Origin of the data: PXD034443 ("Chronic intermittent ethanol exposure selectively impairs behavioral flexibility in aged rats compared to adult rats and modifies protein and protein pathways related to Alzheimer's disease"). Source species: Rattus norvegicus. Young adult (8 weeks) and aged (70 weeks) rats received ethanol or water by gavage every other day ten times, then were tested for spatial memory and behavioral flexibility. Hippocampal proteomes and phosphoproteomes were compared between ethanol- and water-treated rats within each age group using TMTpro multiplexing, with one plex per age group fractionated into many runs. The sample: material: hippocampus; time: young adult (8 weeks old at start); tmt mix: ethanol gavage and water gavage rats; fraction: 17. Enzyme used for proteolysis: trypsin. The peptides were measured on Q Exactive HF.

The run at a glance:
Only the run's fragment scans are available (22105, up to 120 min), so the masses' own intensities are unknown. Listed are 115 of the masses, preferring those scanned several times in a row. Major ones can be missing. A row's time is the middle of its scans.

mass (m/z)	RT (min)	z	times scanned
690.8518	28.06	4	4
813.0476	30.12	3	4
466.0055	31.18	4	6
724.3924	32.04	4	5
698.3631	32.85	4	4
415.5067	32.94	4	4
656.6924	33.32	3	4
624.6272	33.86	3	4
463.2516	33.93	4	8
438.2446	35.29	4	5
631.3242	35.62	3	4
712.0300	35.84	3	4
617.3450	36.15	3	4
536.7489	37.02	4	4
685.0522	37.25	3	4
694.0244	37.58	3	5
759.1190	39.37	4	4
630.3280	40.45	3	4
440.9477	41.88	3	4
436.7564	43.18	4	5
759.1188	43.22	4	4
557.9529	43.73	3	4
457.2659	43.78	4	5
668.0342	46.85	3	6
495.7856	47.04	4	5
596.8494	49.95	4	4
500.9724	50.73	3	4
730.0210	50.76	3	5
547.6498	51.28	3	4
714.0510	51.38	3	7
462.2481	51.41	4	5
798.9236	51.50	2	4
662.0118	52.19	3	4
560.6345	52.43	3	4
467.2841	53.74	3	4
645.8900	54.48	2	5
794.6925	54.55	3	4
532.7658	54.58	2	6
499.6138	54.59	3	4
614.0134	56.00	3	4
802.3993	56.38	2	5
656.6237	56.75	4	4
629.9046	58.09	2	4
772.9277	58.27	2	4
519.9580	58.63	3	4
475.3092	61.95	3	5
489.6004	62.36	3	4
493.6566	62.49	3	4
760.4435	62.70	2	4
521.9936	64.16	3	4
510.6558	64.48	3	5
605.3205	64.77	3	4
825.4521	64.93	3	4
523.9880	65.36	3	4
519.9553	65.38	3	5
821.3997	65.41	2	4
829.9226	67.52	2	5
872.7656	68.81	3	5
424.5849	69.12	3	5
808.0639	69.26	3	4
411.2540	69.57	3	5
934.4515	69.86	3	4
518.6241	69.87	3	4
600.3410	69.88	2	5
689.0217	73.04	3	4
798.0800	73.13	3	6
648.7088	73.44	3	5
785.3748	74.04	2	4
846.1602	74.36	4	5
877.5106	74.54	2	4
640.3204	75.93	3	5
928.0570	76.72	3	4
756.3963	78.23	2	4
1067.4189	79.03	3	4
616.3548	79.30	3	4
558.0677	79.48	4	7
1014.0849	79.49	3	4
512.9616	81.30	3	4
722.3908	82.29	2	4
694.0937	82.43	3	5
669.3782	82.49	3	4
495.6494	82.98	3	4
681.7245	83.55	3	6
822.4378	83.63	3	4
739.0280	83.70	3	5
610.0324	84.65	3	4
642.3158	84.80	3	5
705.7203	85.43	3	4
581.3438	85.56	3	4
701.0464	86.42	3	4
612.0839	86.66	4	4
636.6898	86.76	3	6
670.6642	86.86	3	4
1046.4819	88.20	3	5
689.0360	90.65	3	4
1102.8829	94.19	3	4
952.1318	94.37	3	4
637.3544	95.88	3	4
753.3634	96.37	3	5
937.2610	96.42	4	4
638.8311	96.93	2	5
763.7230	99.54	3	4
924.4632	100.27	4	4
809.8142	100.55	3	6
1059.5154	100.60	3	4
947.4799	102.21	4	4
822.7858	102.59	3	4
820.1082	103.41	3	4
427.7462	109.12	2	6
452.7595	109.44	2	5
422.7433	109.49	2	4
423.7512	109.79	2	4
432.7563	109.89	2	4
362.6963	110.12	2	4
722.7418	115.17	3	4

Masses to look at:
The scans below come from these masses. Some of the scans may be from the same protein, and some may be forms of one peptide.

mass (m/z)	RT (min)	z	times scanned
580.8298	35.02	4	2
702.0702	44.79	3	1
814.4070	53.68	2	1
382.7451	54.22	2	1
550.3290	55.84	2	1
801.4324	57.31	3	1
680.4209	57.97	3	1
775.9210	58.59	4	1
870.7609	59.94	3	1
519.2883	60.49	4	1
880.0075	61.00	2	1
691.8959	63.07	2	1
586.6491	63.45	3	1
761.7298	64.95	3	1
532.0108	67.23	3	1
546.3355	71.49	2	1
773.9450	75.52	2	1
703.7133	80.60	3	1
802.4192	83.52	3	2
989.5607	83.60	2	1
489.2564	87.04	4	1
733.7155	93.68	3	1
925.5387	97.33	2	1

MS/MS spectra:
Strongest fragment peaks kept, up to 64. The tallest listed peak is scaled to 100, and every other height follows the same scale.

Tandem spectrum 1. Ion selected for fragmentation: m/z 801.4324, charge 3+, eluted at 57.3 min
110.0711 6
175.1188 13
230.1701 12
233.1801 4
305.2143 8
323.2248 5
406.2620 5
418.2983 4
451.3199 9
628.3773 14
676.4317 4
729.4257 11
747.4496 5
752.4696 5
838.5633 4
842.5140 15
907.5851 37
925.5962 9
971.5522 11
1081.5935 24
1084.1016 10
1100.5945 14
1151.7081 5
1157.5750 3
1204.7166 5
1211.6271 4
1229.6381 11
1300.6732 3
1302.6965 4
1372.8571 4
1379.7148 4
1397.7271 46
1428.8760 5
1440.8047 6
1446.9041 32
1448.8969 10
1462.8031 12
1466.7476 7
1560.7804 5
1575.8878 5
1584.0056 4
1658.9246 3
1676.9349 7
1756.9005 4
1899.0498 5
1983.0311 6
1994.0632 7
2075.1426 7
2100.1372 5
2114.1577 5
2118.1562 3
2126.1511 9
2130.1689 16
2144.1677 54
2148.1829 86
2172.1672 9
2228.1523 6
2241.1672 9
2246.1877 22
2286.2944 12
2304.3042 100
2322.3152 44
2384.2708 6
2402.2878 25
Matched peaks: 175.12 is y1, 305.21 is cleaved tag, 406.26 is b1, 628.38 is y6, 729.43 is y7, 838.56 is b2, 842.51 is y8, 907.59 is b3-H3PO4, 971.55 is y9, 1100.59 is y10, 1204.72 is b6-H3PO4, 1211.63 is y11-H2O, 1229.64 is y11, 1300.67 is y12, 1302.70 is b6, 1379.71 is y13-H2O, 1397.73 is y13, 1462.80 is b8-H3PO4, 1466.75 is y14-H3PO4, 1560.78 is b8, 1575.89 is b9-H3PO4, 1676.93 is b10-H3PO4, 1756.90 is b10-H2O, 1899.05 is y15-H3PO4, 2228.15 is b15, 2402.29 is prec
Assignment: [TMTpro]-TK[TMTpro]S[Phospho]PAEEEITPSAVVR - 99%
Protein: Pleckstrin homology domain containing A6 (Plekha6, A0A8I6AI30)

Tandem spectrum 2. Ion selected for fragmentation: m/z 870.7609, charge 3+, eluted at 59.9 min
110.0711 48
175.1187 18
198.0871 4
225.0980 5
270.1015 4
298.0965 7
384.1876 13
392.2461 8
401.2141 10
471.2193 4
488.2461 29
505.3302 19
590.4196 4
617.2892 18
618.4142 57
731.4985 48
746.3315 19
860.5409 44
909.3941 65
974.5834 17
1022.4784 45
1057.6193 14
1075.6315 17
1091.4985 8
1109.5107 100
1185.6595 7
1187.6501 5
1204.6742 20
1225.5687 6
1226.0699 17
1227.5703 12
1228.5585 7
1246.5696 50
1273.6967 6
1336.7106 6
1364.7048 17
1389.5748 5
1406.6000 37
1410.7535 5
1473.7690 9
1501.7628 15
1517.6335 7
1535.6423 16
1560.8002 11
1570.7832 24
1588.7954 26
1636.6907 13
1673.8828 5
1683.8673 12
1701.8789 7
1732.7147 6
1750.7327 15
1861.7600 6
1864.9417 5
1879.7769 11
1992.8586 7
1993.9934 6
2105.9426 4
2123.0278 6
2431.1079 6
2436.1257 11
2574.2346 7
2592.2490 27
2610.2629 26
Matched peaks: 110.07 is immonium H, 175.12 is y1, 225.10 is HS internal, 270.10 is C[Carbamidomethyl]H-CO internal, 298.10 is C[Carbamidomethyl]H internal, 384.19 is y3-NH3, 392.25 is b1, 401.21 is y3, 471.22 is y4-NH3, 488.25 is y4, 505.33 is b2, 590.42 is a3, 617.29 is y5, 618.41 is b3, 731.50 is b4, 746.33 is y6, 860.54 is b5, 909.39 is y7, 974.58 is b6, 1022.48 is y8, 1057.62 is b7-H2O, 1075.63 is b7, 1091.50 is y9-H2O, 1109.51 is y9, 1187.65 is b8-NH3, 1204.67 is b8, 1228.56 is y10-H2O, 1246.57 is y10, 1336.71 is a9, 1364.70 is b9, 1389.57 is y11-NH3, 1406.60 is y11, 1473.77 is a10, 1501.76 is b10, 1517.63 is y12-H2O, 1535.64 is y12, 1560.80 is a11, 1570.78 is b11-H2O, 1588.80 is b11, 1636.69 is y13, 1673.88 is a12, 1683.87 is b12-H2O, 1701.88 is b12, 1732.71 is y14-H2O, 1750.73 is y14, 1861.76 is y15-H2O, 1864.94 is b13, 1879.78 is y15, 1992.86 is y16, 1993.99 is b14, 2105.94 is y17, 2123.03 is b15, 2610.26 is prec
Assignment: [TMTpro]-SLLLENTEC[Carbamidomethyl]HSIYEESPER - 99%
Protein: WD repeat domain 47 (Wdr47, G3V9M3)

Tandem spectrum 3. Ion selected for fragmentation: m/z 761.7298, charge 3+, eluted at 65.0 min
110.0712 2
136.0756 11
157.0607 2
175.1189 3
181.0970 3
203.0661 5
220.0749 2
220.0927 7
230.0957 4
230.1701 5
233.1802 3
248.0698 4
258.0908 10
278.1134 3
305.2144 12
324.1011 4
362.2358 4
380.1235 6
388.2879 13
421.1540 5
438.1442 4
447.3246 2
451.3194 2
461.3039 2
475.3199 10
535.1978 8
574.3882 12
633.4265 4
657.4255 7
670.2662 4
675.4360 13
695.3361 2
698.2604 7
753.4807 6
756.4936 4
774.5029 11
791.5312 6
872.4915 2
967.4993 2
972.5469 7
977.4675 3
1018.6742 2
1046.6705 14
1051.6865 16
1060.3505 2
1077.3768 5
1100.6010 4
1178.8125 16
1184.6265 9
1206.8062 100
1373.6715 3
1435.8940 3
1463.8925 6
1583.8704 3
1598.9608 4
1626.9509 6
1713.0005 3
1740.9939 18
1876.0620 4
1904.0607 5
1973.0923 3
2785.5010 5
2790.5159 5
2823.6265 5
Matched peaks: 136.08 is immonium Y, 203.07 is y2-NH3, 220.07 is C[Carbamidomethyl]S-CO internal, 220.09 is y2, 230.10 is PC[Carbamidomethyl]-CO internal, 248.07 is C[Carbamidomethyl]S internal, 258.09 is PC[Carbamidomethyl] internal, 278.11 is YN internal, 305.21 is cleaved tag, 324.10 is C[Carbamidomethyl]Y internal, 362.24 is b1, 380.12 is y3, 421.15 is PC[Carbamidomethyl]Y internal, 438.14 is C[Carbamidomethyl]YN internal, 447.32 is a2, 475.32 is b2, 535.20 is PC[Carbamidomethyl]YN internal, 574.39 is b3, 633.43 is TVK[TMTpro] internal, 657.43 is b4-H2O, 675.44 is b4, 698.26 is PC[Carbamidomethyl]YNY internal, 756.49 is b5-H2O, 774.50 is b5, 1060.35 is y8-NH3, 1077.38 is y8, 1178.81 is a6, 1206.81 is b6, 1435.89 is a8, 1463.89 is b8, 1598.96 is a9, 1626.95 is b9, 1713.00 is a10, 1740.99 is b10, 1876.06 is a11, 1904.06 is b11
Assignment: [TMTpro]-GLVTVK[TMTpro]PC[Carbamidomethyl]YNYC[Carbamidomethyl]SN - 99%
Protein: Glypican 4 (Gpc4, Q642B0)

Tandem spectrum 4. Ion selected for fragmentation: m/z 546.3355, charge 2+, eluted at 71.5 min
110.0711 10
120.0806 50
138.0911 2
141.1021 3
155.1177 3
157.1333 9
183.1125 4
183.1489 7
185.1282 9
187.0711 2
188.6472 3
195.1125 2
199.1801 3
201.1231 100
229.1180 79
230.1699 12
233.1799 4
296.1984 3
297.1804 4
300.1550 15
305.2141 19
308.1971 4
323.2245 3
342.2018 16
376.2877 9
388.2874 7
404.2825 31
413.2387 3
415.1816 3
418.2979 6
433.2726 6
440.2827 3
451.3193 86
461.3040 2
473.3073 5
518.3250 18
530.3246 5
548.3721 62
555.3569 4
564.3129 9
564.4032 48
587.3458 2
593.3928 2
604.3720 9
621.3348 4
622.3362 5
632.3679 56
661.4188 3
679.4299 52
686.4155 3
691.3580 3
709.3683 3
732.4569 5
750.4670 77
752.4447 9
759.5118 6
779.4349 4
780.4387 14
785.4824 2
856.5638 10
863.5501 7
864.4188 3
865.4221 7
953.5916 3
Matched peaks: 157.13 is IA-CO internal, 185.13 is IA internal, 187.07 is AD internal, 201.12 is a2, 229.12 is b2, 300.16 is IAD internal, 305.21 is cleaved tag, 342.20 is b3, 413.24 is b4, 451.32 is y1, 564.40 is y2, 661.42 is y3-H2O, 679.43 is y3, 732.46 is y4-H2O, 750.47 is y4, 863.55 is y5
Assignment: DLIADLK[TMTpro] - 98%
Protein: Annexin A6 (Anxa6, P48037)

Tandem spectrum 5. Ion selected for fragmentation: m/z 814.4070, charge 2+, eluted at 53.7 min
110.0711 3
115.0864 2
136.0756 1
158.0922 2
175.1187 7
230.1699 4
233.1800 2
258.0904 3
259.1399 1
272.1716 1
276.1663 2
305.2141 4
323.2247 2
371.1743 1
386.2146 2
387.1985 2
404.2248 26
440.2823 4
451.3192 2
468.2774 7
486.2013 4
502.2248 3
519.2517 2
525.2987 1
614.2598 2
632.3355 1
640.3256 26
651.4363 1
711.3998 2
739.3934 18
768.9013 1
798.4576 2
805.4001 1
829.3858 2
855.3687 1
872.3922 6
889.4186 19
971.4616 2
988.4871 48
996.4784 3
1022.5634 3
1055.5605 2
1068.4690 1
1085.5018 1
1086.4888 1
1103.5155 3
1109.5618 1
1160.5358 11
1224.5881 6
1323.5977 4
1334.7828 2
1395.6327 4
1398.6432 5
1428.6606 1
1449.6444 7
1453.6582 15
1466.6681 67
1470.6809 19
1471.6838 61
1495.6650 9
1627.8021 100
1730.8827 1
Matched peaks: 136.08 is immonium Y, 158.09 is y1-NH3, 175.12 is y1, 259.14 is y2-NH3, 276.17 is y2, 305.21 is cleaved tag, 371.17 is PC[Carbamidomethyl]L internal, 386.21 is y3-H2O, 387.20 is y3-NH3, 404.22 is y3, 440.28 is a1, 468.28 is b1, 486.20 is PC[Carbamidomethyl]LD internal, 502.22 is y4-NH3, 519.25 is y4, 525.30 is b2, 614.26 is PC[Carbamidomethyl]LDQ internal, 632.34 is y5, 640.33 is b3, 711.40 is a4, 739.39 is b4, 805.40 is prec-H2O 2+, 872.39 is y7-NH3, 889.42 is y7, 971.46 is y8-NH3, 988.49 is y8, 996.48 is b6, 1085.50 is y9-H2O, 1086.49 is y9-NH3, 1103.52 is y9, 1109.56 is b7, 1160.54 is y10, 1224.59 is b8, 1627.80 is prec
Assignment: [TMTpro]-YGDVPC[Carbamidomethyl]LDQTR - 99%
Protein: Tyrosine-protein phosphatase non-receptor type 9 (Ptpn9, Q641Z2)

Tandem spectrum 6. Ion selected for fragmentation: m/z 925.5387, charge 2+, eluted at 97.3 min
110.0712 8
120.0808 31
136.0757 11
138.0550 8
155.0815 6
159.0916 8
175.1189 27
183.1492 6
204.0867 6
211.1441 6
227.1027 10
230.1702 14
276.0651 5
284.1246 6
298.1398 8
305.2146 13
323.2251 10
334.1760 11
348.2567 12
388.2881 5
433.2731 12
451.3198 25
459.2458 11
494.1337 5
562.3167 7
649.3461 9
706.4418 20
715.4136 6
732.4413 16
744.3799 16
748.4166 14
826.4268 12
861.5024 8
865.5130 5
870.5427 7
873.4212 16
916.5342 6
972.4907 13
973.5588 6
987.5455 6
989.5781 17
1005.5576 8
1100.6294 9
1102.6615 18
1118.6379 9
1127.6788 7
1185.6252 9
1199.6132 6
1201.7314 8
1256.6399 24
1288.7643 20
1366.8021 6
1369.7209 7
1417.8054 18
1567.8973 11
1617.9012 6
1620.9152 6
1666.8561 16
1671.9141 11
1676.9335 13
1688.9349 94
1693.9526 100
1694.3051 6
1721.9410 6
Matched peaks: 120.08 is immonium F, 175.12 is y1, 305.21 is cleaved tag, 433.27 is b1, 562.32 is b2, 649.35 is b3, 715.41 is y6-NH3, 732.44 is y6, 748.42 is b4, 861.50 is b5, 916.53 is prec-H2O 2+, 987.55 is b7-H2O, 989.58 is y9, 1005.56 is b7, 1100.63 is b8-H2O, 1102.66 is y10, 1118.64 is b8, 1201.73 is y11, 1288.76 is y12, 1417.81 is y13
Assignment: [TMTpro]-QESVLGSIPLLSFR - 99%
Protein: Pleckstrin homology domain containing A6 (Plekha6, A0A8I6AI30)

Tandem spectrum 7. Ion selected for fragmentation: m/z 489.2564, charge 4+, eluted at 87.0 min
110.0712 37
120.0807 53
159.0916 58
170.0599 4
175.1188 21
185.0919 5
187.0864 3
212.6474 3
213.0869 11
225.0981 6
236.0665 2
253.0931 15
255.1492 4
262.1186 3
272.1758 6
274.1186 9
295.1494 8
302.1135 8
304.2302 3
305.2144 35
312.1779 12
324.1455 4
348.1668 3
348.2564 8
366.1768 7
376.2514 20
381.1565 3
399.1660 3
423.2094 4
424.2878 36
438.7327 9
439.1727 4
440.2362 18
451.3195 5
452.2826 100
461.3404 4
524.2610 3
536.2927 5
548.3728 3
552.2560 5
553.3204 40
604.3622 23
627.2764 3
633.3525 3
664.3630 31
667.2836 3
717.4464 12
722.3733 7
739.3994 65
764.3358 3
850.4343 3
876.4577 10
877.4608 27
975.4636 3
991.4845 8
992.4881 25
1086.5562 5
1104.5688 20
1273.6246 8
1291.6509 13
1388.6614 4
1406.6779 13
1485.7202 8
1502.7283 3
Matched peaks: 110.07 is immonium H, 120.08 is immonium F, 159.09 is immonium W, 175.12 is y1, 185.09 is PD-CO internal, 213.09 is PD internal, 225.10 is DH-CO internal, 253.09 is DH internal, 274.12 is DW-CO internal, 295.15 is y2-NH3, 302.11 is DW internal, 305.21 is cleaved tag, 312.18 is y2, 324.15 is HW internal, 366.18 is LDH internal, 399.17 is PDW internal, 423.21 is y3-NH3, 424.29 is a1, 438.73 is y6 2+, 439.17 is DHW internal, 440.24 is y3, 452.28 is b1, 536.29 is y4-NH3, 552.26 is WLDH internal, 553.32 is y4, 627.28 is PDWLD internal, 664.36 is b3, 722.37 is y5-NH3, 739.40 is y5, 764.34 is PDWLDH internal, 850.43 is b4, 876.46 is y6, 991.48 is y7, 1086.56 is y8-H2O, 1104.57 is y8, 1273.62 is y9-NH3, 1502.73 is y11
Assignment: [TMTpro]-FPDWLDHWLQHR - 99%
Protein: Metalloreductase STEAP3 (Steap3, Q5RKL5)

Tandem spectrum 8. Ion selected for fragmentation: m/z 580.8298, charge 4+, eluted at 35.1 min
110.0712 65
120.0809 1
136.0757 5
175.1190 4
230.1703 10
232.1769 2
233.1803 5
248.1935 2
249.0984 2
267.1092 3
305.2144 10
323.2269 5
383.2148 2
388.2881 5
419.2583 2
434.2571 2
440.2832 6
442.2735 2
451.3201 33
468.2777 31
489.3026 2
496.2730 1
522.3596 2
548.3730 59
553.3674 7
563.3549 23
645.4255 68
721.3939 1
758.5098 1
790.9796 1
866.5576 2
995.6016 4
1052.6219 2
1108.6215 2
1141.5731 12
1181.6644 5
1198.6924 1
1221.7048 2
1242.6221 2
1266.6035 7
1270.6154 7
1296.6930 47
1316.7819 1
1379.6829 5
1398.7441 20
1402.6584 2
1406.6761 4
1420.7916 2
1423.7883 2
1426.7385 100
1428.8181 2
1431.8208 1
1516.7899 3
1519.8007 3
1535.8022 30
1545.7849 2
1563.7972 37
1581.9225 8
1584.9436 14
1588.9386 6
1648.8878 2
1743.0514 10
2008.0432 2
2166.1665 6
Matched peaks: 110.07 is immonium H, 249.10 is EH-H2O internal, 267.11 is EH internal, 305.21 is cleaved tag, 434.26 is b1, 451.32 is y1, 489.30 is b3-H2O 2+, 548.37 is y2, 645.43 is y3, 758.51 is y4, 866.56 is b2, 995.60 is b3, 1052.62 is b4, 1181.66 is b5, 1296.69 is b6
Assignment: [TMTpro]-EK[TMTpro]EGEDEHLPPK[TMTpro] - 99%
Protein: CXADR-like membrane protein (Clmp, Q8K1G0)

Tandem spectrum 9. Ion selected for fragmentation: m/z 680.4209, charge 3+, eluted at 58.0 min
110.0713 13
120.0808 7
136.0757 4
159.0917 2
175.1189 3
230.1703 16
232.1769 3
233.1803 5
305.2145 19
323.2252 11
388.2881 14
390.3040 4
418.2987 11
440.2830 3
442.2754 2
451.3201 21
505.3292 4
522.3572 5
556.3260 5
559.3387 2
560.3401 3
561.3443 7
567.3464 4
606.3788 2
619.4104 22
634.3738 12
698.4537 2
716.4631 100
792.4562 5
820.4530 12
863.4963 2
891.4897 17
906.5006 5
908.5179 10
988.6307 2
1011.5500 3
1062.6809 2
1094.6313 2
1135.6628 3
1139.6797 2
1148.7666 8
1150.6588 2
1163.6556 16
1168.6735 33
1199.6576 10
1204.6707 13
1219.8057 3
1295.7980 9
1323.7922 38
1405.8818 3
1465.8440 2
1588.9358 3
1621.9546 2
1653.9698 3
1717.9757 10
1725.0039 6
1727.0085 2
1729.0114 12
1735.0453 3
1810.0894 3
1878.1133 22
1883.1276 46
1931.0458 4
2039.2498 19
Matched peaks: 159.09 is immonium W, 305.21 is cleaved tag, 390.30 is a1, 418.30 is b1, 451.32 is y1, 505.33 is b2, 522.36 is y2, 606.38 is a3, 619.41 is y3, 634.37 is b3, 698.45 is y4-H2O, 716.46 is y4, 792.46 is a4, 820.45 is b4, 863.50 is a5, 891.49 is b5, 1148.77 is y5, 1219.81 is y6, 1295.80 is a6, 1323.79 is b6, 1405.88 is y7, 1588.94 is b9, 1621.95 is y9, 2039.25 is prec
Assignment: [TMTpro]-LSEWAK[TMTpro]PPAK[TMTpro] - 99%
Protein: Actin-associated protein FAM107A (RGD1306327, A6K0B1)

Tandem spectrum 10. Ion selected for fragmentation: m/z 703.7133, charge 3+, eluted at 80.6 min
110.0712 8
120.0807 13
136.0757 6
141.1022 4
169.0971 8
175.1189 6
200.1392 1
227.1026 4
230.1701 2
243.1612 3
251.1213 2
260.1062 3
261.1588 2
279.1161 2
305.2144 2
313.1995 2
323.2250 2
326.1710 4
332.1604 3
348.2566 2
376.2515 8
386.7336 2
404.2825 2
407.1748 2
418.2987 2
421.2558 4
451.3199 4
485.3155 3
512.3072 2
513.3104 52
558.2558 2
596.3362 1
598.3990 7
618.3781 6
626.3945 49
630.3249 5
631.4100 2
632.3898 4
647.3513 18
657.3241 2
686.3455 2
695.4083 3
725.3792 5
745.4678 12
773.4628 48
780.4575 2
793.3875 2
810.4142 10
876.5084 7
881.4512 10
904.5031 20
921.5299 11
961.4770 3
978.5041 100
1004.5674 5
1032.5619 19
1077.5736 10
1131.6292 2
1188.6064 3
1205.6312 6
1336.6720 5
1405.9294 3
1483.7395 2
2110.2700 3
Matched peaks: 110.07 is immonium H, 120.08 is immonium F, 136.08 is immonium Y, 141.10 is PA-CO internal, 169.10 is PA internal, 175.12 is y1, 227.10 is PE internal, 251.12 is FM-CO internal, 260.11 is MQ internal, 261.16 is LF internal, 279.12 is FM internal, 305.21 is cleaved tag, 326.17 is PEV internal, 332.16 is PAY internal, 348.26 is a1, 376.25 is b1, 407.17 is FMQ internal, 421.26 is y3, 485.32 is a2, 513.31 is b2, 558.26 is PAYPE internal, 598.40 is a3, 626.39 is b3, 630.32 is y5-NH3, 647.35 is y5, 657.32 is PAYPEV internal, 745.47 is a4, 773.46 is b4, 793.39 is y6-NH3, 810.41 is y6, 876.51 is a5, 881.45 is y7, 904.50 is b5, 961.48 is y8-NH3, 978.50 is y8, 1004.57 is a6, 1032.56 is b6, 1077.57 is y9, 1131.63 is b7, 1188.61 is y10-NH3, 1205.63 is y10, 1336.67 is y11, 1483.74 is y12
Assignment: [TMTpro]-AHLFMQVPAYPEVFR - 99%
Protein: Pleckstrin homology domain containing A6 (Plekha6, A0A8I6AI30)

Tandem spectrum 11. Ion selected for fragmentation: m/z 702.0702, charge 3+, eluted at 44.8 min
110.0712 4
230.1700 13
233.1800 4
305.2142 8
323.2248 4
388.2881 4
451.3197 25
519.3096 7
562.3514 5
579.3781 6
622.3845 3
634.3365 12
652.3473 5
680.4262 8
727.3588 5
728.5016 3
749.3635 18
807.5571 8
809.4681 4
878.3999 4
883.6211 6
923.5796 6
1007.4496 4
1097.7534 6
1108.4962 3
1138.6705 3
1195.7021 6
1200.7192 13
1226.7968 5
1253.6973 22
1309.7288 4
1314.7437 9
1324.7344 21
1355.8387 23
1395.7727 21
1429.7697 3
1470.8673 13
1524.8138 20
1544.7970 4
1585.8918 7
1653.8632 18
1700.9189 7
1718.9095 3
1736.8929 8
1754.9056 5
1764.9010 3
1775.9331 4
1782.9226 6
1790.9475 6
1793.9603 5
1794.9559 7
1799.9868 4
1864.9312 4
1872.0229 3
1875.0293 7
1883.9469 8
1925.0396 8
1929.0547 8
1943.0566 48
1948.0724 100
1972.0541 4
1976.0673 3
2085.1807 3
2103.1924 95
Matched peaks: 305.21 is cleaved tag, 451.32 is y1, 519.31 is b2, 634.34 is b3, 749.36 is b4, 878.40 is b5, 883.62 is y2, 1007.45 is b6, 1097.75 is y4, 1108.50 is b7, 1226.80 is y5, 1355.84 is y6, 1470.87 is y7, 1585.89 is y8, 1700.92 is y9
Assignment: [TMTpro]-VDDN[Deamidated]EETIK[TMTpro]K[TMTpro] - 99%
Protein: Adenylate kinase isoenzyme 1 (Ak1, P39069)

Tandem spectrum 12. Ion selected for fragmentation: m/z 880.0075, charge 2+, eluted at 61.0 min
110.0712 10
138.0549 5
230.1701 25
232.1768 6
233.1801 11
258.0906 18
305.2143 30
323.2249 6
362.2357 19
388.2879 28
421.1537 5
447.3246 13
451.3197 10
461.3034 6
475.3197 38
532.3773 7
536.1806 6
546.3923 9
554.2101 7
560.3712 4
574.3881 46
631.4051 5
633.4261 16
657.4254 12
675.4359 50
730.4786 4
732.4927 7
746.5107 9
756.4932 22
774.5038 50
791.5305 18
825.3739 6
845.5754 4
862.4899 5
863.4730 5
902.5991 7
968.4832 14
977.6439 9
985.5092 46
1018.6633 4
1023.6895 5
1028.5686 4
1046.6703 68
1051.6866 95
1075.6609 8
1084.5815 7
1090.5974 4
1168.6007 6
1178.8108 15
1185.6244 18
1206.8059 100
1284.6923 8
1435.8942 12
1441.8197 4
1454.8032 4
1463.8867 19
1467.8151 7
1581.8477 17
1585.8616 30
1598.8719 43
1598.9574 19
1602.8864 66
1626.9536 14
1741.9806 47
Compared with scan 3, the neutral mass is about 524.17 Da lighter. Shared peaks include scan 3's b1, b2, b3, b4, b5, b6, b8 and b9.
Matched peaks: 258.09 is PC[Carbamidomethyl] internal, 305.21 is cleaved tag, 362.24 is b1, 421.15 is PC[Carbamidomethyl]Y internal, 447.32 is a2, 475.32 is b2, 532.38 is VK[TMTpro] internal, 536.18 is y4-NH3, 546.39 is a3, 574.39 is b3, 633.43 is TVK[TMTpro] internal, 657.43 is b4-H2O, 675.44 is b4, 730.48 is TVK[TMTpro]P internal, 732.49 is VTVK[TMTpro] internal, 746.51 is a5, 756.49 is b5-H2O, 774.50 is b5, 968.48 is y5-NH3, 985.51 is y5, 1084.58 is y6, 1168.60 is y7-NH3, 1178.81 is a6, 1185.62 is y7, 1206.81 is b6, 1284.69 is y8, 1435.89 is a8, 1463.89 is b8, 1598.96 is a9, 1626.95 is b9
Assignment: [TMTpro]-GLVTVK[TMTpro]PC[Carbamidomethyl]YN - 99%
Protein: Glypican 4 (Gpc4, Q642B0)

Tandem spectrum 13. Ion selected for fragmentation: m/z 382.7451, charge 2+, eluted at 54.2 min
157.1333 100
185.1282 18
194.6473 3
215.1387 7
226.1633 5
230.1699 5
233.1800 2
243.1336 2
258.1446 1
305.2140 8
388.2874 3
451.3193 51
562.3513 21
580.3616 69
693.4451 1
Matched peaks: no assignments
Assignment: unidentified

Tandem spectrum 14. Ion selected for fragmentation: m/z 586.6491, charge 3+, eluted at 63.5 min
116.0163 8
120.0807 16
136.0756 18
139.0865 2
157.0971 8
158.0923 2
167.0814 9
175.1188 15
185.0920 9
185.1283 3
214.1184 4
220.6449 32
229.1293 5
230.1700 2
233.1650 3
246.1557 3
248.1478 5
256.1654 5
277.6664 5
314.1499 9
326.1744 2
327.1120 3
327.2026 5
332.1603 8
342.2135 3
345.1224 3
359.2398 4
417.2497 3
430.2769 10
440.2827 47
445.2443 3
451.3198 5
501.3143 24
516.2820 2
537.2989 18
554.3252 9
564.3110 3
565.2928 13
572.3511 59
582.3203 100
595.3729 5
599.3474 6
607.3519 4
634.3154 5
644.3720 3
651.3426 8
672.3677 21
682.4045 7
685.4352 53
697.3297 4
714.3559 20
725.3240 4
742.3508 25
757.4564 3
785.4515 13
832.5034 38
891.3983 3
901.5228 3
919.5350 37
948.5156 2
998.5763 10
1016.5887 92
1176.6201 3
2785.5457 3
Matched peaks: 120.08 is immonium F, 136.08 is immonium Y, 157.10 is PS-CO internal, 158.09 is y1-NH3, 167.08 is PS-H2O internal, 175.12 is y1, 185.09 is PS internal, 185.13 is LA internal, 214.12 is AAA internal, 229.13 is y2-NH3, 246.16 is y2, 256.17 is LAA internal, 314.15 is PSF-H2O internal, 327.11 is C[Carbamidomethyl]PS-H2O internal, 327.20 is LAAA internal, 332.16 is PSF internal, 342.21 is y3-NH3, 345.12 is C[Carbamidomethyl]PS internal, 359.24 is y3, 430.28 is y4, 440.28 is a1, 445.24 is PSFL internal, 501.31 is y5, 516.28 is PSFLA internal, 554.33 is a2, 564.31 is b2-H2O, 565.29 is b2-NH3, 572.35 is y6, 582.32 is b2, 685.44 is y7, 714.36 is a3, 725.32 is b3-NH3, 742.35 is b3, 832.50 is y8, 901.52 is y9-H2O, 919.54 is y9, 998.58 is y10-H2O, 1016.59 is y10, 1176.62 is y11
Assignment: [TMTpro]-YNC[Carbamidomethyl]PSFLAAALAR - 99%
Protein: Protein phosphatase 1E (Ppm1e, Q80Z30)

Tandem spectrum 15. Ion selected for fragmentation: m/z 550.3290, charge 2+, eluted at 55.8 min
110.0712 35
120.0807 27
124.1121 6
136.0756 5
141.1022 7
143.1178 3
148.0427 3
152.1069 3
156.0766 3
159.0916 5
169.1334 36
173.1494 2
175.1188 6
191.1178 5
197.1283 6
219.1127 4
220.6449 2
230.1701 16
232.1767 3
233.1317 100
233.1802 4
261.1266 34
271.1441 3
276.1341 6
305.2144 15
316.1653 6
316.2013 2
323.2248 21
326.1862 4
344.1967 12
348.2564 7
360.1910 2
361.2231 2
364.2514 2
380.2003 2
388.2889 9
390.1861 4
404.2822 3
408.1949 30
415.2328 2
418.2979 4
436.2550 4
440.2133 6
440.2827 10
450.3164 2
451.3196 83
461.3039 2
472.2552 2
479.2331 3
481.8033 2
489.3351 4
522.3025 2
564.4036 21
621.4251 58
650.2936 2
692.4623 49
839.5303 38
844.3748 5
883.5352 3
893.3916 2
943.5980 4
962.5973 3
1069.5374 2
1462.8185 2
Matched peaks: 120.08 is immonium F, 191.12 is FA-CO internal, 197.13 is b2-CH4SO, 219.11 is FA internal, 233.13 is a2, 261.13 is b2, 276.13 is FAG internal, 305.21 is cleaved tag, 344.20 is b3-CH4SO, 380.20 is a3, 390.19 is b3-H2O, 408.19 is b3, 415.23 is b4-CH4SO, 451.32 is y1, 472.26 is b5-CH4SO, 479.23 is b4, 564.40 is y2, 621.43 is y3, 692.46 is y4, 839.53 is y5
Assignment: M[Oxidation]IFAGIK[TMTpro] - 99%
Protein: Cytochrome c, somatic (Cycs, P62898) (or a close relative)

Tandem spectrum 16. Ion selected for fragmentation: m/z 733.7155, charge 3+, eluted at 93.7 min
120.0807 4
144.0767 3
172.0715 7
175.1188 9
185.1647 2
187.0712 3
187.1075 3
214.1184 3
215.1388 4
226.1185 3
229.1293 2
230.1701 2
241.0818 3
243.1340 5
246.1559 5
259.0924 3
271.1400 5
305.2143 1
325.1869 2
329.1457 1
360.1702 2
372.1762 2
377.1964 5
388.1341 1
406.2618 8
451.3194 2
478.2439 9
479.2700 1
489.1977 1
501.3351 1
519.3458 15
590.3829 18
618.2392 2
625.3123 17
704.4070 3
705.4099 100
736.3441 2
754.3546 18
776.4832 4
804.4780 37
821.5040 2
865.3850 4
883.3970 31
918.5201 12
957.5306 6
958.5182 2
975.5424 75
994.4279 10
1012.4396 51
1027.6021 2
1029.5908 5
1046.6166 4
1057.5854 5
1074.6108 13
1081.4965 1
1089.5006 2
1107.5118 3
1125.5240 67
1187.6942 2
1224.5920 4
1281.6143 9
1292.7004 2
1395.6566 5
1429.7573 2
Matched peaks: 120.08 is immonium F, 144.08 is NG-CO internal, 172.07 is NG internal, 175.12 is y1, 187.07 is AD internal, 214.12 is VN internal, 215.14 is IE-CO internal, 229.13 is y2-NH3, 241.08 is EE-H2O internal, 243.13 is IE internal, 246.16 is y2, 259.09 is EE internal, 271.14 is VNG internal, 305.21 is cleaved tag, 329.15 is DVN internal, 360.17 is y3-NH3, 372.18 is IEE internal, 377.20 is y3, 388.13 is EEE internal, 406.26 is b1, 478.24 is y4, 501.34 is b2-H2O, 519.35 is b2, 590.38 is b3, 625.31 is y5, 705.41 is b4, 736.34 is y6-H2O, 754.35 is y6, 776.48 is a5, 804.48 is b5, 865.39 is y7-H2O, 883.40 is y7, 918.52 is b6, 957.53 is b7-H2O, 958.52 is b7-NH3, 975.54 is b7, 994.43 is y8-H2O, 1012.44 is y8, 1046.62 is a8, 1057.59 is b8-NH3, 1074.61 is b8, 1107.51 is y9-H2O, 1125.52 is y9, 1187.69 is b9, 1224.59 is y10, 1281.61 is y11, 1395.66 is y12
Assignment: [TMTpro]-TLADVNGVIEEEFTMAR - 99%
Protein: Kinesin heavy chain isoform 5C (Kif5c, P56536)

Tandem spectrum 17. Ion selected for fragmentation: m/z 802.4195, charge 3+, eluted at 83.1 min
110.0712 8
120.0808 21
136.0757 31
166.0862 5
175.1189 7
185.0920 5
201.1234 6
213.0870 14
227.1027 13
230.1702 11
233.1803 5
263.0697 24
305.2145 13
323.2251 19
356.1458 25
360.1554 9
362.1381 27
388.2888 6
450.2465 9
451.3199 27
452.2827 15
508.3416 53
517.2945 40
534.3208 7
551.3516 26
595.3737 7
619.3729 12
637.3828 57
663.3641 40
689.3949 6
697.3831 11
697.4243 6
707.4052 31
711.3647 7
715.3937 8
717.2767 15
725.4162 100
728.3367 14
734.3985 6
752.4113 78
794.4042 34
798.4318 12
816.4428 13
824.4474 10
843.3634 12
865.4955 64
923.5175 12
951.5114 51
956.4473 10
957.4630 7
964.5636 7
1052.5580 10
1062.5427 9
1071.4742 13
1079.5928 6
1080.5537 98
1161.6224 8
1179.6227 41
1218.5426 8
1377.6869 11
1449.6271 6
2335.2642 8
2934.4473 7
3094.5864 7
Matched peaks: 120.08 is immonium F, 185.09 is SP internal, 227.10 is PE internal, 263.07 is M[Oxidation]D internal, 305.21 is cleaved tag, 356.15 is PEE internal, 362.14 is VM[Oxidation]D internal, 451.32 is y1, 452.28 is b1, 508.34 is y2, 551.35 is b2, 619.37 is y3-H2O, 637.38 is y3, 697.42 is a4, 707.41 is b4-H2O, 717.28 is PEEVM[Oxidation]D internal, 725.42 is b4, 734.40 is y4-H2O, 752.41 is y4, 865.50 is y5, 923.52 is a6, 951.51 is b6, 964.56 is y6, 1052.56 is a7, 1062.54 is b7-H2O, 1079.59 is y7, 1080.55 is b7, 1161.62 is b8-H2O, 1179.62 is b8, 1377.69 is b10-CH4SO
Assignment: [TMTpro]-FVSSPEEVM[Oxidation]DVIDEGK[TMTpro] - 99%
Protein: Kinesin heavy chain isoform 5C (Kif5c, P56536)

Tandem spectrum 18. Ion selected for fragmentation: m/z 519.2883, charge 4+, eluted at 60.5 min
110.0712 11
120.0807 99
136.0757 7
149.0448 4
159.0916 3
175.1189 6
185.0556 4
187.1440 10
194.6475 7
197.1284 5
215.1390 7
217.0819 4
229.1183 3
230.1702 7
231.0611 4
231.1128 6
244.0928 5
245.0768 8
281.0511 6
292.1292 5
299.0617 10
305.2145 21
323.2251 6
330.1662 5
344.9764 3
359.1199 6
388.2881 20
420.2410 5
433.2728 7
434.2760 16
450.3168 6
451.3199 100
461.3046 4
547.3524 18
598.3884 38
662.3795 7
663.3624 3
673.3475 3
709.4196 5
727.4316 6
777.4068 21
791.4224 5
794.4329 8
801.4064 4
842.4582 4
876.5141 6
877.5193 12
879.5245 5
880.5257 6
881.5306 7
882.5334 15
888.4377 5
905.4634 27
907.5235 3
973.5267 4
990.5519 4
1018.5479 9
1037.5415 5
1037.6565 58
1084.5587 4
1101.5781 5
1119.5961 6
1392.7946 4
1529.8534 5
Matched peaks: 120.08 is immonium F, 187.14 is IT-CO internal, 197.13 is IT-H2O internal, 215.14 is IT internal, 217.08 is DE-CO internal, 229.12 is LD internal, 231.06 is DD internal, 244.09 is DQ internal, 245.08 is DE internal, 305.21 is cleaved tag, 330.17 is TLD internal, 359.12 is DDQ internal, 451.32 is y1, 547.35 is b2, 598.39 is y2, 662.38 is b3, 663.36 is K[TMTpro]DD internal, 709.42 is y3-H2O, 727.43 is y3, 777.41 is b4, 791.42 is K[TMTpro]DDQ internal, 842.46 is y4, 888.44 is b5-NH3, 905.46 is b5, 990.55 is a6, 1018.55 is b6, 1101.58 is b7-H2O, 1119.60 is b7
Assignment: NK[TMTpro]DDQITLDEFK[TMTpro] - 99%
Protein: Visinin-like protein 1 (Vsnl1, P62762)

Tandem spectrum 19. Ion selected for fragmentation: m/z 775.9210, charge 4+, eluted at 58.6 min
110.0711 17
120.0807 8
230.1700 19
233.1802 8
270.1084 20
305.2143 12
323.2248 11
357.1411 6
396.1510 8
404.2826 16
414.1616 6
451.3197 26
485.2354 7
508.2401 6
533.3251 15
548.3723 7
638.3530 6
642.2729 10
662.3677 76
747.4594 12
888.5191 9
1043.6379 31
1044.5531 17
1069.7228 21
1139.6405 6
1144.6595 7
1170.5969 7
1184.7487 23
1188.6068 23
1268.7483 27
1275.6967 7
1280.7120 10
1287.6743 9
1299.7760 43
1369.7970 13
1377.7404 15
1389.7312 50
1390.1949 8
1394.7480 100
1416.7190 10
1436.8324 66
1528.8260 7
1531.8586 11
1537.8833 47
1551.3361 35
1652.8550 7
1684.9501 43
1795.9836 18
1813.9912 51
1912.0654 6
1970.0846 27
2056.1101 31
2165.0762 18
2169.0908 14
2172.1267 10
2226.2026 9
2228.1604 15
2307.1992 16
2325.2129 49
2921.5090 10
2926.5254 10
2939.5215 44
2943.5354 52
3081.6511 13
Matched peaks: 110.07 is immonium H, 120.08 is immonium F, 270.11 is PGD internal, 305.21 is cleaved tag, 357.14 is PGDS internal, 404.28 is b1, 414.16 is PGDSG internal, 451.32 is y1, 533.33 is b2, 638.35 is y11 3+, 662.37 is b3, 1044.55 is b7, 1069.72 is y4, 1170.60 is b9-H2O, 1184.75 is y5, 1188.61 is b9, 1287.67 is b10, 1299.78 is y6, 1416.72 is b11, 1436.83 is y7, 1537.88 is y8, 1684.95 is y9, 1795.98 is y10-H2O, 1813.99 is y10, 1970.08 is y12, 2172.13 is y14
Assignment: [TMTpro]-VEELPGDSGVEFTHDDSVK[TMTpro]K[TMTpro] - 99%
Protein: F-box protein 2 (Fbxo2, A0A8I6A9Y7)

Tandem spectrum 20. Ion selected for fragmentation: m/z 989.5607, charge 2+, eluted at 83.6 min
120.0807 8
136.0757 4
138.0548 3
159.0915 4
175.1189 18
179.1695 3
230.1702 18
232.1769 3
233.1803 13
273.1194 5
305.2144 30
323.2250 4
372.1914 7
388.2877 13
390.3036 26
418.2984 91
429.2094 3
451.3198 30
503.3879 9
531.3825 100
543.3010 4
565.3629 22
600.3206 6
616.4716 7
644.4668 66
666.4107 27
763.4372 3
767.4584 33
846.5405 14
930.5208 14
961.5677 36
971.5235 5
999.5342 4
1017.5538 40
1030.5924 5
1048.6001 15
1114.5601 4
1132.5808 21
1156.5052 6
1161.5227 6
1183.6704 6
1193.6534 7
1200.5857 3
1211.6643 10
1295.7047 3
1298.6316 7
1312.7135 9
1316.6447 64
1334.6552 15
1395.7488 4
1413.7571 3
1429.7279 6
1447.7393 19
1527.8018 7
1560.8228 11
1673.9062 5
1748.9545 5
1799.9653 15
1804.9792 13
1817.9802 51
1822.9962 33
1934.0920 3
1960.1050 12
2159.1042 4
Matched peaks: 136.08 is immonium Y, 159.09 is immonium W, 305.21 is cleaved tag, 390.30 is a1, 418.30 is b1, 451.32 is y1, 503.39 is a2, 531.38 is b2, 565.36 is y2, 616.47 is a3, 644.47 is b3, 666.41 is y3, 767.46 is y4, 846.54 is b4, 930.52 is y5, 961.57 is b5, 999.53 is y6-H2O, 1017.55 is y6, 1030.59 is b6-H2O, 1048.60 is b6, 1114.56 is y7-H2O, 1132.58 is y7, 1183.67 is a7, 1193.65 is b7-H2O, 1211.66 is b7, 1312.71 is b8, 1316.64 is y8-H2O, 1334.66 is y8, 1395.75 is b9-H2O, 1413.76 is b9, 1429.73 is y9-H2O, 1447.74 is y9, 1527.80 is b10, 1560.82 is y10
Assignment: [TMTpro]-LIIW[Oxidation]DSYTTNK[TMTpro] - 90%
Protein: Guanine nucleotide-binding protein G(I)/G(S)/G(T) subunit beta-1 (Gnb1, P54311) (or a close relative)

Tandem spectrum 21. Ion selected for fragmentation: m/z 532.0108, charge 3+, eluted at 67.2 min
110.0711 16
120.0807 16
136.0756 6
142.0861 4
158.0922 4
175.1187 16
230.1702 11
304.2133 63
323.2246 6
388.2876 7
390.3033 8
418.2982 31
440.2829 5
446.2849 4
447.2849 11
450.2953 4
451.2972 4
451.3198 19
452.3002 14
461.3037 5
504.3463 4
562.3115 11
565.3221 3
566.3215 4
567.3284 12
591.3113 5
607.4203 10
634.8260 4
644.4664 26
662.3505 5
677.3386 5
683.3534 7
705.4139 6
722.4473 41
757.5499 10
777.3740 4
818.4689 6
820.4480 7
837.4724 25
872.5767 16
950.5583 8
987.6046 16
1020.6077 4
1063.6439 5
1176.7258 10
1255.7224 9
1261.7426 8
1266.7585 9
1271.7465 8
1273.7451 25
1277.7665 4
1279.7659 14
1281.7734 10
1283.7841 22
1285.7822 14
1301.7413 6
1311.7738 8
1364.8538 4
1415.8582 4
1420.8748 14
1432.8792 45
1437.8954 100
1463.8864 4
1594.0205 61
Matched peaks: 158.09 is y1-NH3, 175.12 is y1, 304.21 is y2 2+, 390.30 is a1, 418.30 is b1, 607.42 is y2, 644.47 is b3, 705.41 is y3-NH3, 722.45 is y3, 757.55 is b4, 820.45 is y4-NH3, 837.47 is y4, 872.58 is b5, 950.56 is y5, 987.60 is b6, 1063.64 is y6, 1176.73 is y7, 1594.02 is prec
Assignment: [TMTpro]-LLLLN[Deamidated]DK[TMTpro]R - 99%
Protein: Kinesin heavy chain isoform 5C (Kif5c, P56536)

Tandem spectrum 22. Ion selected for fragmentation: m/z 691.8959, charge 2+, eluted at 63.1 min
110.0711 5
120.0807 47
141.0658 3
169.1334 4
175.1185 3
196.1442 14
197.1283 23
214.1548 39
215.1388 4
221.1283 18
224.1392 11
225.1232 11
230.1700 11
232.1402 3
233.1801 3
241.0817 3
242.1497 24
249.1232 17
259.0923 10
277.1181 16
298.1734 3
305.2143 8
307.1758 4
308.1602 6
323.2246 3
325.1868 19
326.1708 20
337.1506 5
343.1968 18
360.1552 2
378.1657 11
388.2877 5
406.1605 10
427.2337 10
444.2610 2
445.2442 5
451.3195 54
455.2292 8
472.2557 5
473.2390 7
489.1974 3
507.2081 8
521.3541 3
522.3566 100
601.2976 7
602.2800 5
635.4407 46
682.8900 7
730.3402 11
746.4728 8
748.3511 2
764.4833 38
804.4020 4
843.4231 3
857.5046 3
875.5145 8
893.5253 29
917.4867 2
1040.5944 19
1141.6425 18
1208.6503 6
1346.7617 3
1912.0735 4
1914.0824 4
Matched peaks: 120.08 is immonium F, 197.13 is LT-H2O internal, 214.15 is a2, 215.14 is LT internal, 221.13 is TF-CO internal, 224.14 is b2-H2O, 225.12 is b2-NH3, 241.08 is EE-H2O internal, 242.15 is b2, 249.12 is TF internal, 259.09 is EE internal, 277.12 is FE internal, 305.21 is cleaved tag, 325.19 is b3-H2O, 326.17 is b3-NH3, 343.20 is b3, 360.16 is TFE-H2O internal, 378.17 is TFE internal, 406.16 is FEE internal, 451.32 is y1, 472.26 is b4-H2O, 473.24 is b4-NH3, 507.21 is TFEE internal, 522.36 is y2, 601.30 is b5-H2O, 602.28 is b5-NH3, 635.44 is y3, 682.89 is prec-H2O 2+, 730.34 is b6-H2O, 746.47 is y4-H2O, 748.35 is b6, 764.48 is y4, 843.42 is b7-H2O, 875.51 is y5-H2O, 893.53 is y5, 1040.59 is y6, 1141.64 is y7
Assignment: QLTFEEIAK[TMTpro] - 99%
Protein: 26S proteasome non-ATPase regulatory subunit 13 (Psmd13, B0BN93)

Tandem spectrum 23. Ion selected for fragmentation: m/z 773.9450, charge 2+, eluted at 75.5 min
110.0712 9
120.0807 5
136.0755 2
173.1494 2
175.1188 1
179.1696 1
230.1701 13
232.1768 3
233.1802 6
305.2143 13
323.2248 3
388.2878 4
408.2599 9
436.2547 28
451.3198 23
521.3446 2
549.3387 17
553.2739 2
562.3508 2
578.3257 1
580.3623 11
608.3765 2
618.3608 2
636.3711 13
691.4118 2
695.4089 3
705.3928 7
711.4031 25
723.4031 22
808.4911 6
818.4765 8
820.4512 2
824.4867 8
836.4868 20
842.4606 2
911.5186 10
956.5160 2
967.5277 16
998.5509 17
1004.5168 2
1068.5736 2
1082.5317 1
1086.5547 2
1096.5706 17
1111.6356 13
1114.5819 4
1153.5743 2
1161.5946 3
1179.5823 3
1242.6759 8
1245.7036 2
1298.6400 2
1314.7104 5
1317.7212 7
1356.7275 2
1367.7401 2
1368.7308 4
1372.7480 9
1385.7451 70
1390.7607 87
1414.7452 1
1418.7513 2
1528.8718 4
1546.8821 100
Matched peaks: 305.21 is cleaved tag, 408.26 is a1, 436.25 is b1, 451.32 is y1, 521.34 is a2, 549.34 is b2, 562.35 is y2-H2O, 580.36 is y2, 608.38 is a3, 618.36 is b3-H2O, 636.37 is b3, 695.41 is a4, 705.39 is b4-H2O, 711.40 is y3, 723.40 is b4, 808.49 is a5, 818.48 is b5-H2O, 824.49 is y4, 836.49 is b5, 911.52 is y5, 967.53 is b6, 998.55 is y6, 1068.57 is a7, 1096.57 is b7, 1111.64 is y7, 1546.88 is prec
Assignment: [TMTpro]-MLSSIMEK[TMTpro] - 99%
Protein: Adenylate kinase isoenzyme 1 (Ak1, P39069)
Probably co-isolated: [TMTpro]-SWIETEEHYFEDK[TMTpro], charge 3, m/z 774.39; its peaks: 578.33 is b2, 691.41 is b3, 820.45 is b4, 842.46 is y4, 1179.58 is b7

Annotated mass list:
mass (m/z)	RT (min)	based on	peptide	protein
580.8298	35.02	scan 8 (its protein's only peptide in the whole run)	[TMTpro]-EK[TMTpro]EGEDEHLPPK[TMTpro]	Clmp (rests on one peptide)
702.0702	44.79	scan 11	[TMTpro]-VDDN[Deamidated]EETIK[TMTpro]K[TMTpro]	Ak1
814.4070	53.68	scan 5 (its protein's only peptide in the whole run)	[TMTpro]-YGDVPC[Carbamidomethyl]LDQTR	Ptpn9 (rests on one peptide)
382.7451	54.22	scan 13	not assigned	-
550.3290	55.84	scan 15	M[Oxidation]IFAGIK[TMTpro]	Cycs (or a close relative)
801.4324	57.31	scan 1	[TMTpro]-TK[TMTpro]S[Phospho]PAEEEITPSAVVR	Plekha6
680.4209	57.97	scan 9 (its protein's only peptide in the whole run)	[TMTpro]-LSEWAK[TMTpro]PPAK[TMTpro]	Actin-associated protein FAM107A (A6K0B1) (rests on one peptide)
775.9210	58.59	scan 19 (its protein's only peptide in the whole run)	[TMTpro]-VEELPGDSGVEFTHDDSVK[TMTpro]K[TMTpro]	Fbxo2 (rests on one peptide)
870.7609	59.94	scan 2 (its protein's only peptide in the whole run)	[TMTpro]-SLLLENTEC[Carbamidomethyl]HSIYEESPER	Wdr47 (rests on one peptide)
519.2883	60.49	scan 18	NK[TMTpro]DDQITLDEFK[TMTpro]	Vsnl1
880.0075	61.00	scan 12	[TMTpro]-GLVTVK[TMTpro]PC[Carbamidomethyl]YN	Gpc4
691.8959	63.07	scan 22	QLTFEEIAK[TMTpro]	Psmd13
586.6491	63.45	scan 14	[TMTpro]-YNC[Carbamidomethyl]PSFLAAALAR	Ppm1e
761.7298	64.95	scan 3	[TMTpro]-GLVTVK[TMTpro]PC[Carbamidomethyl]YNYC[Carbamidomethyl]SN	Gpc4
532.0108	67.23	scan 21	[TMTpro]-LLLLN[Deamidated]DK[TMTpro]R	Kif5c
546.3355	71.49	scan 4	DLIADLK[TMTpro]	Anxa6
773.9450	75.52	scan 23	[TMTpro]-MLSSIMEK[TMTpro]	Ak1
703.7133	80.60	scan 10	[TMTpro]-AHLFMQVPAYPEVFR	Plekha6
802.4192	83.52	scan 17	[TMTpro]-FVSSPEEVM[Oxidation]DVIDEGK[TMTpro]	Kif5c
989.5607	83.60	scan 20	[TMTpro]-LIIW[Oxidation]DSYTTNK[TMTpro]	Gnb1 (or a close relative)
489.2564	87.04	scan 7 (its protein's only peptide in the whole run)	[TMTpro]-FPDWLDHWLQHR	Steap3 (rests on one peptide)
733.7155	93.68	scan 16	[TMTpro]-TLADVNGVIEEEFTMAR	Kif5c
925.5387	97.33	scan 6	[TMTpro]-QESVLGSIPLLSFR	Plekha6

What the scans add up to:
- Scans 1, 6 and 10: 3 peptides of Pleckstrin homology domain containing A6 (Plekha6, A0A8I6AI30). These scans cover residues 97-110, 575-589 and 897-912 of its 1171 residues.
- Scans 3 and 12: 2 peptides of Glypican 4 (Gpc4, Q642B0). These scans cover residues 259-272 of its 557 residues.
- Scans 11 and 23: 2 peptides of Adenylate kinase isoenzyme 1 (Ak1, P39069). These scans cover residues 56-63 and 139-148 of its 194 residues.
- Scans 16, 17 and 21: 3 peptides of Kinesin heavy chain isoform 5C (Kif5c, P56536). These scans cover residues 173-188, 571-587 and 769-776 of its 955 residues.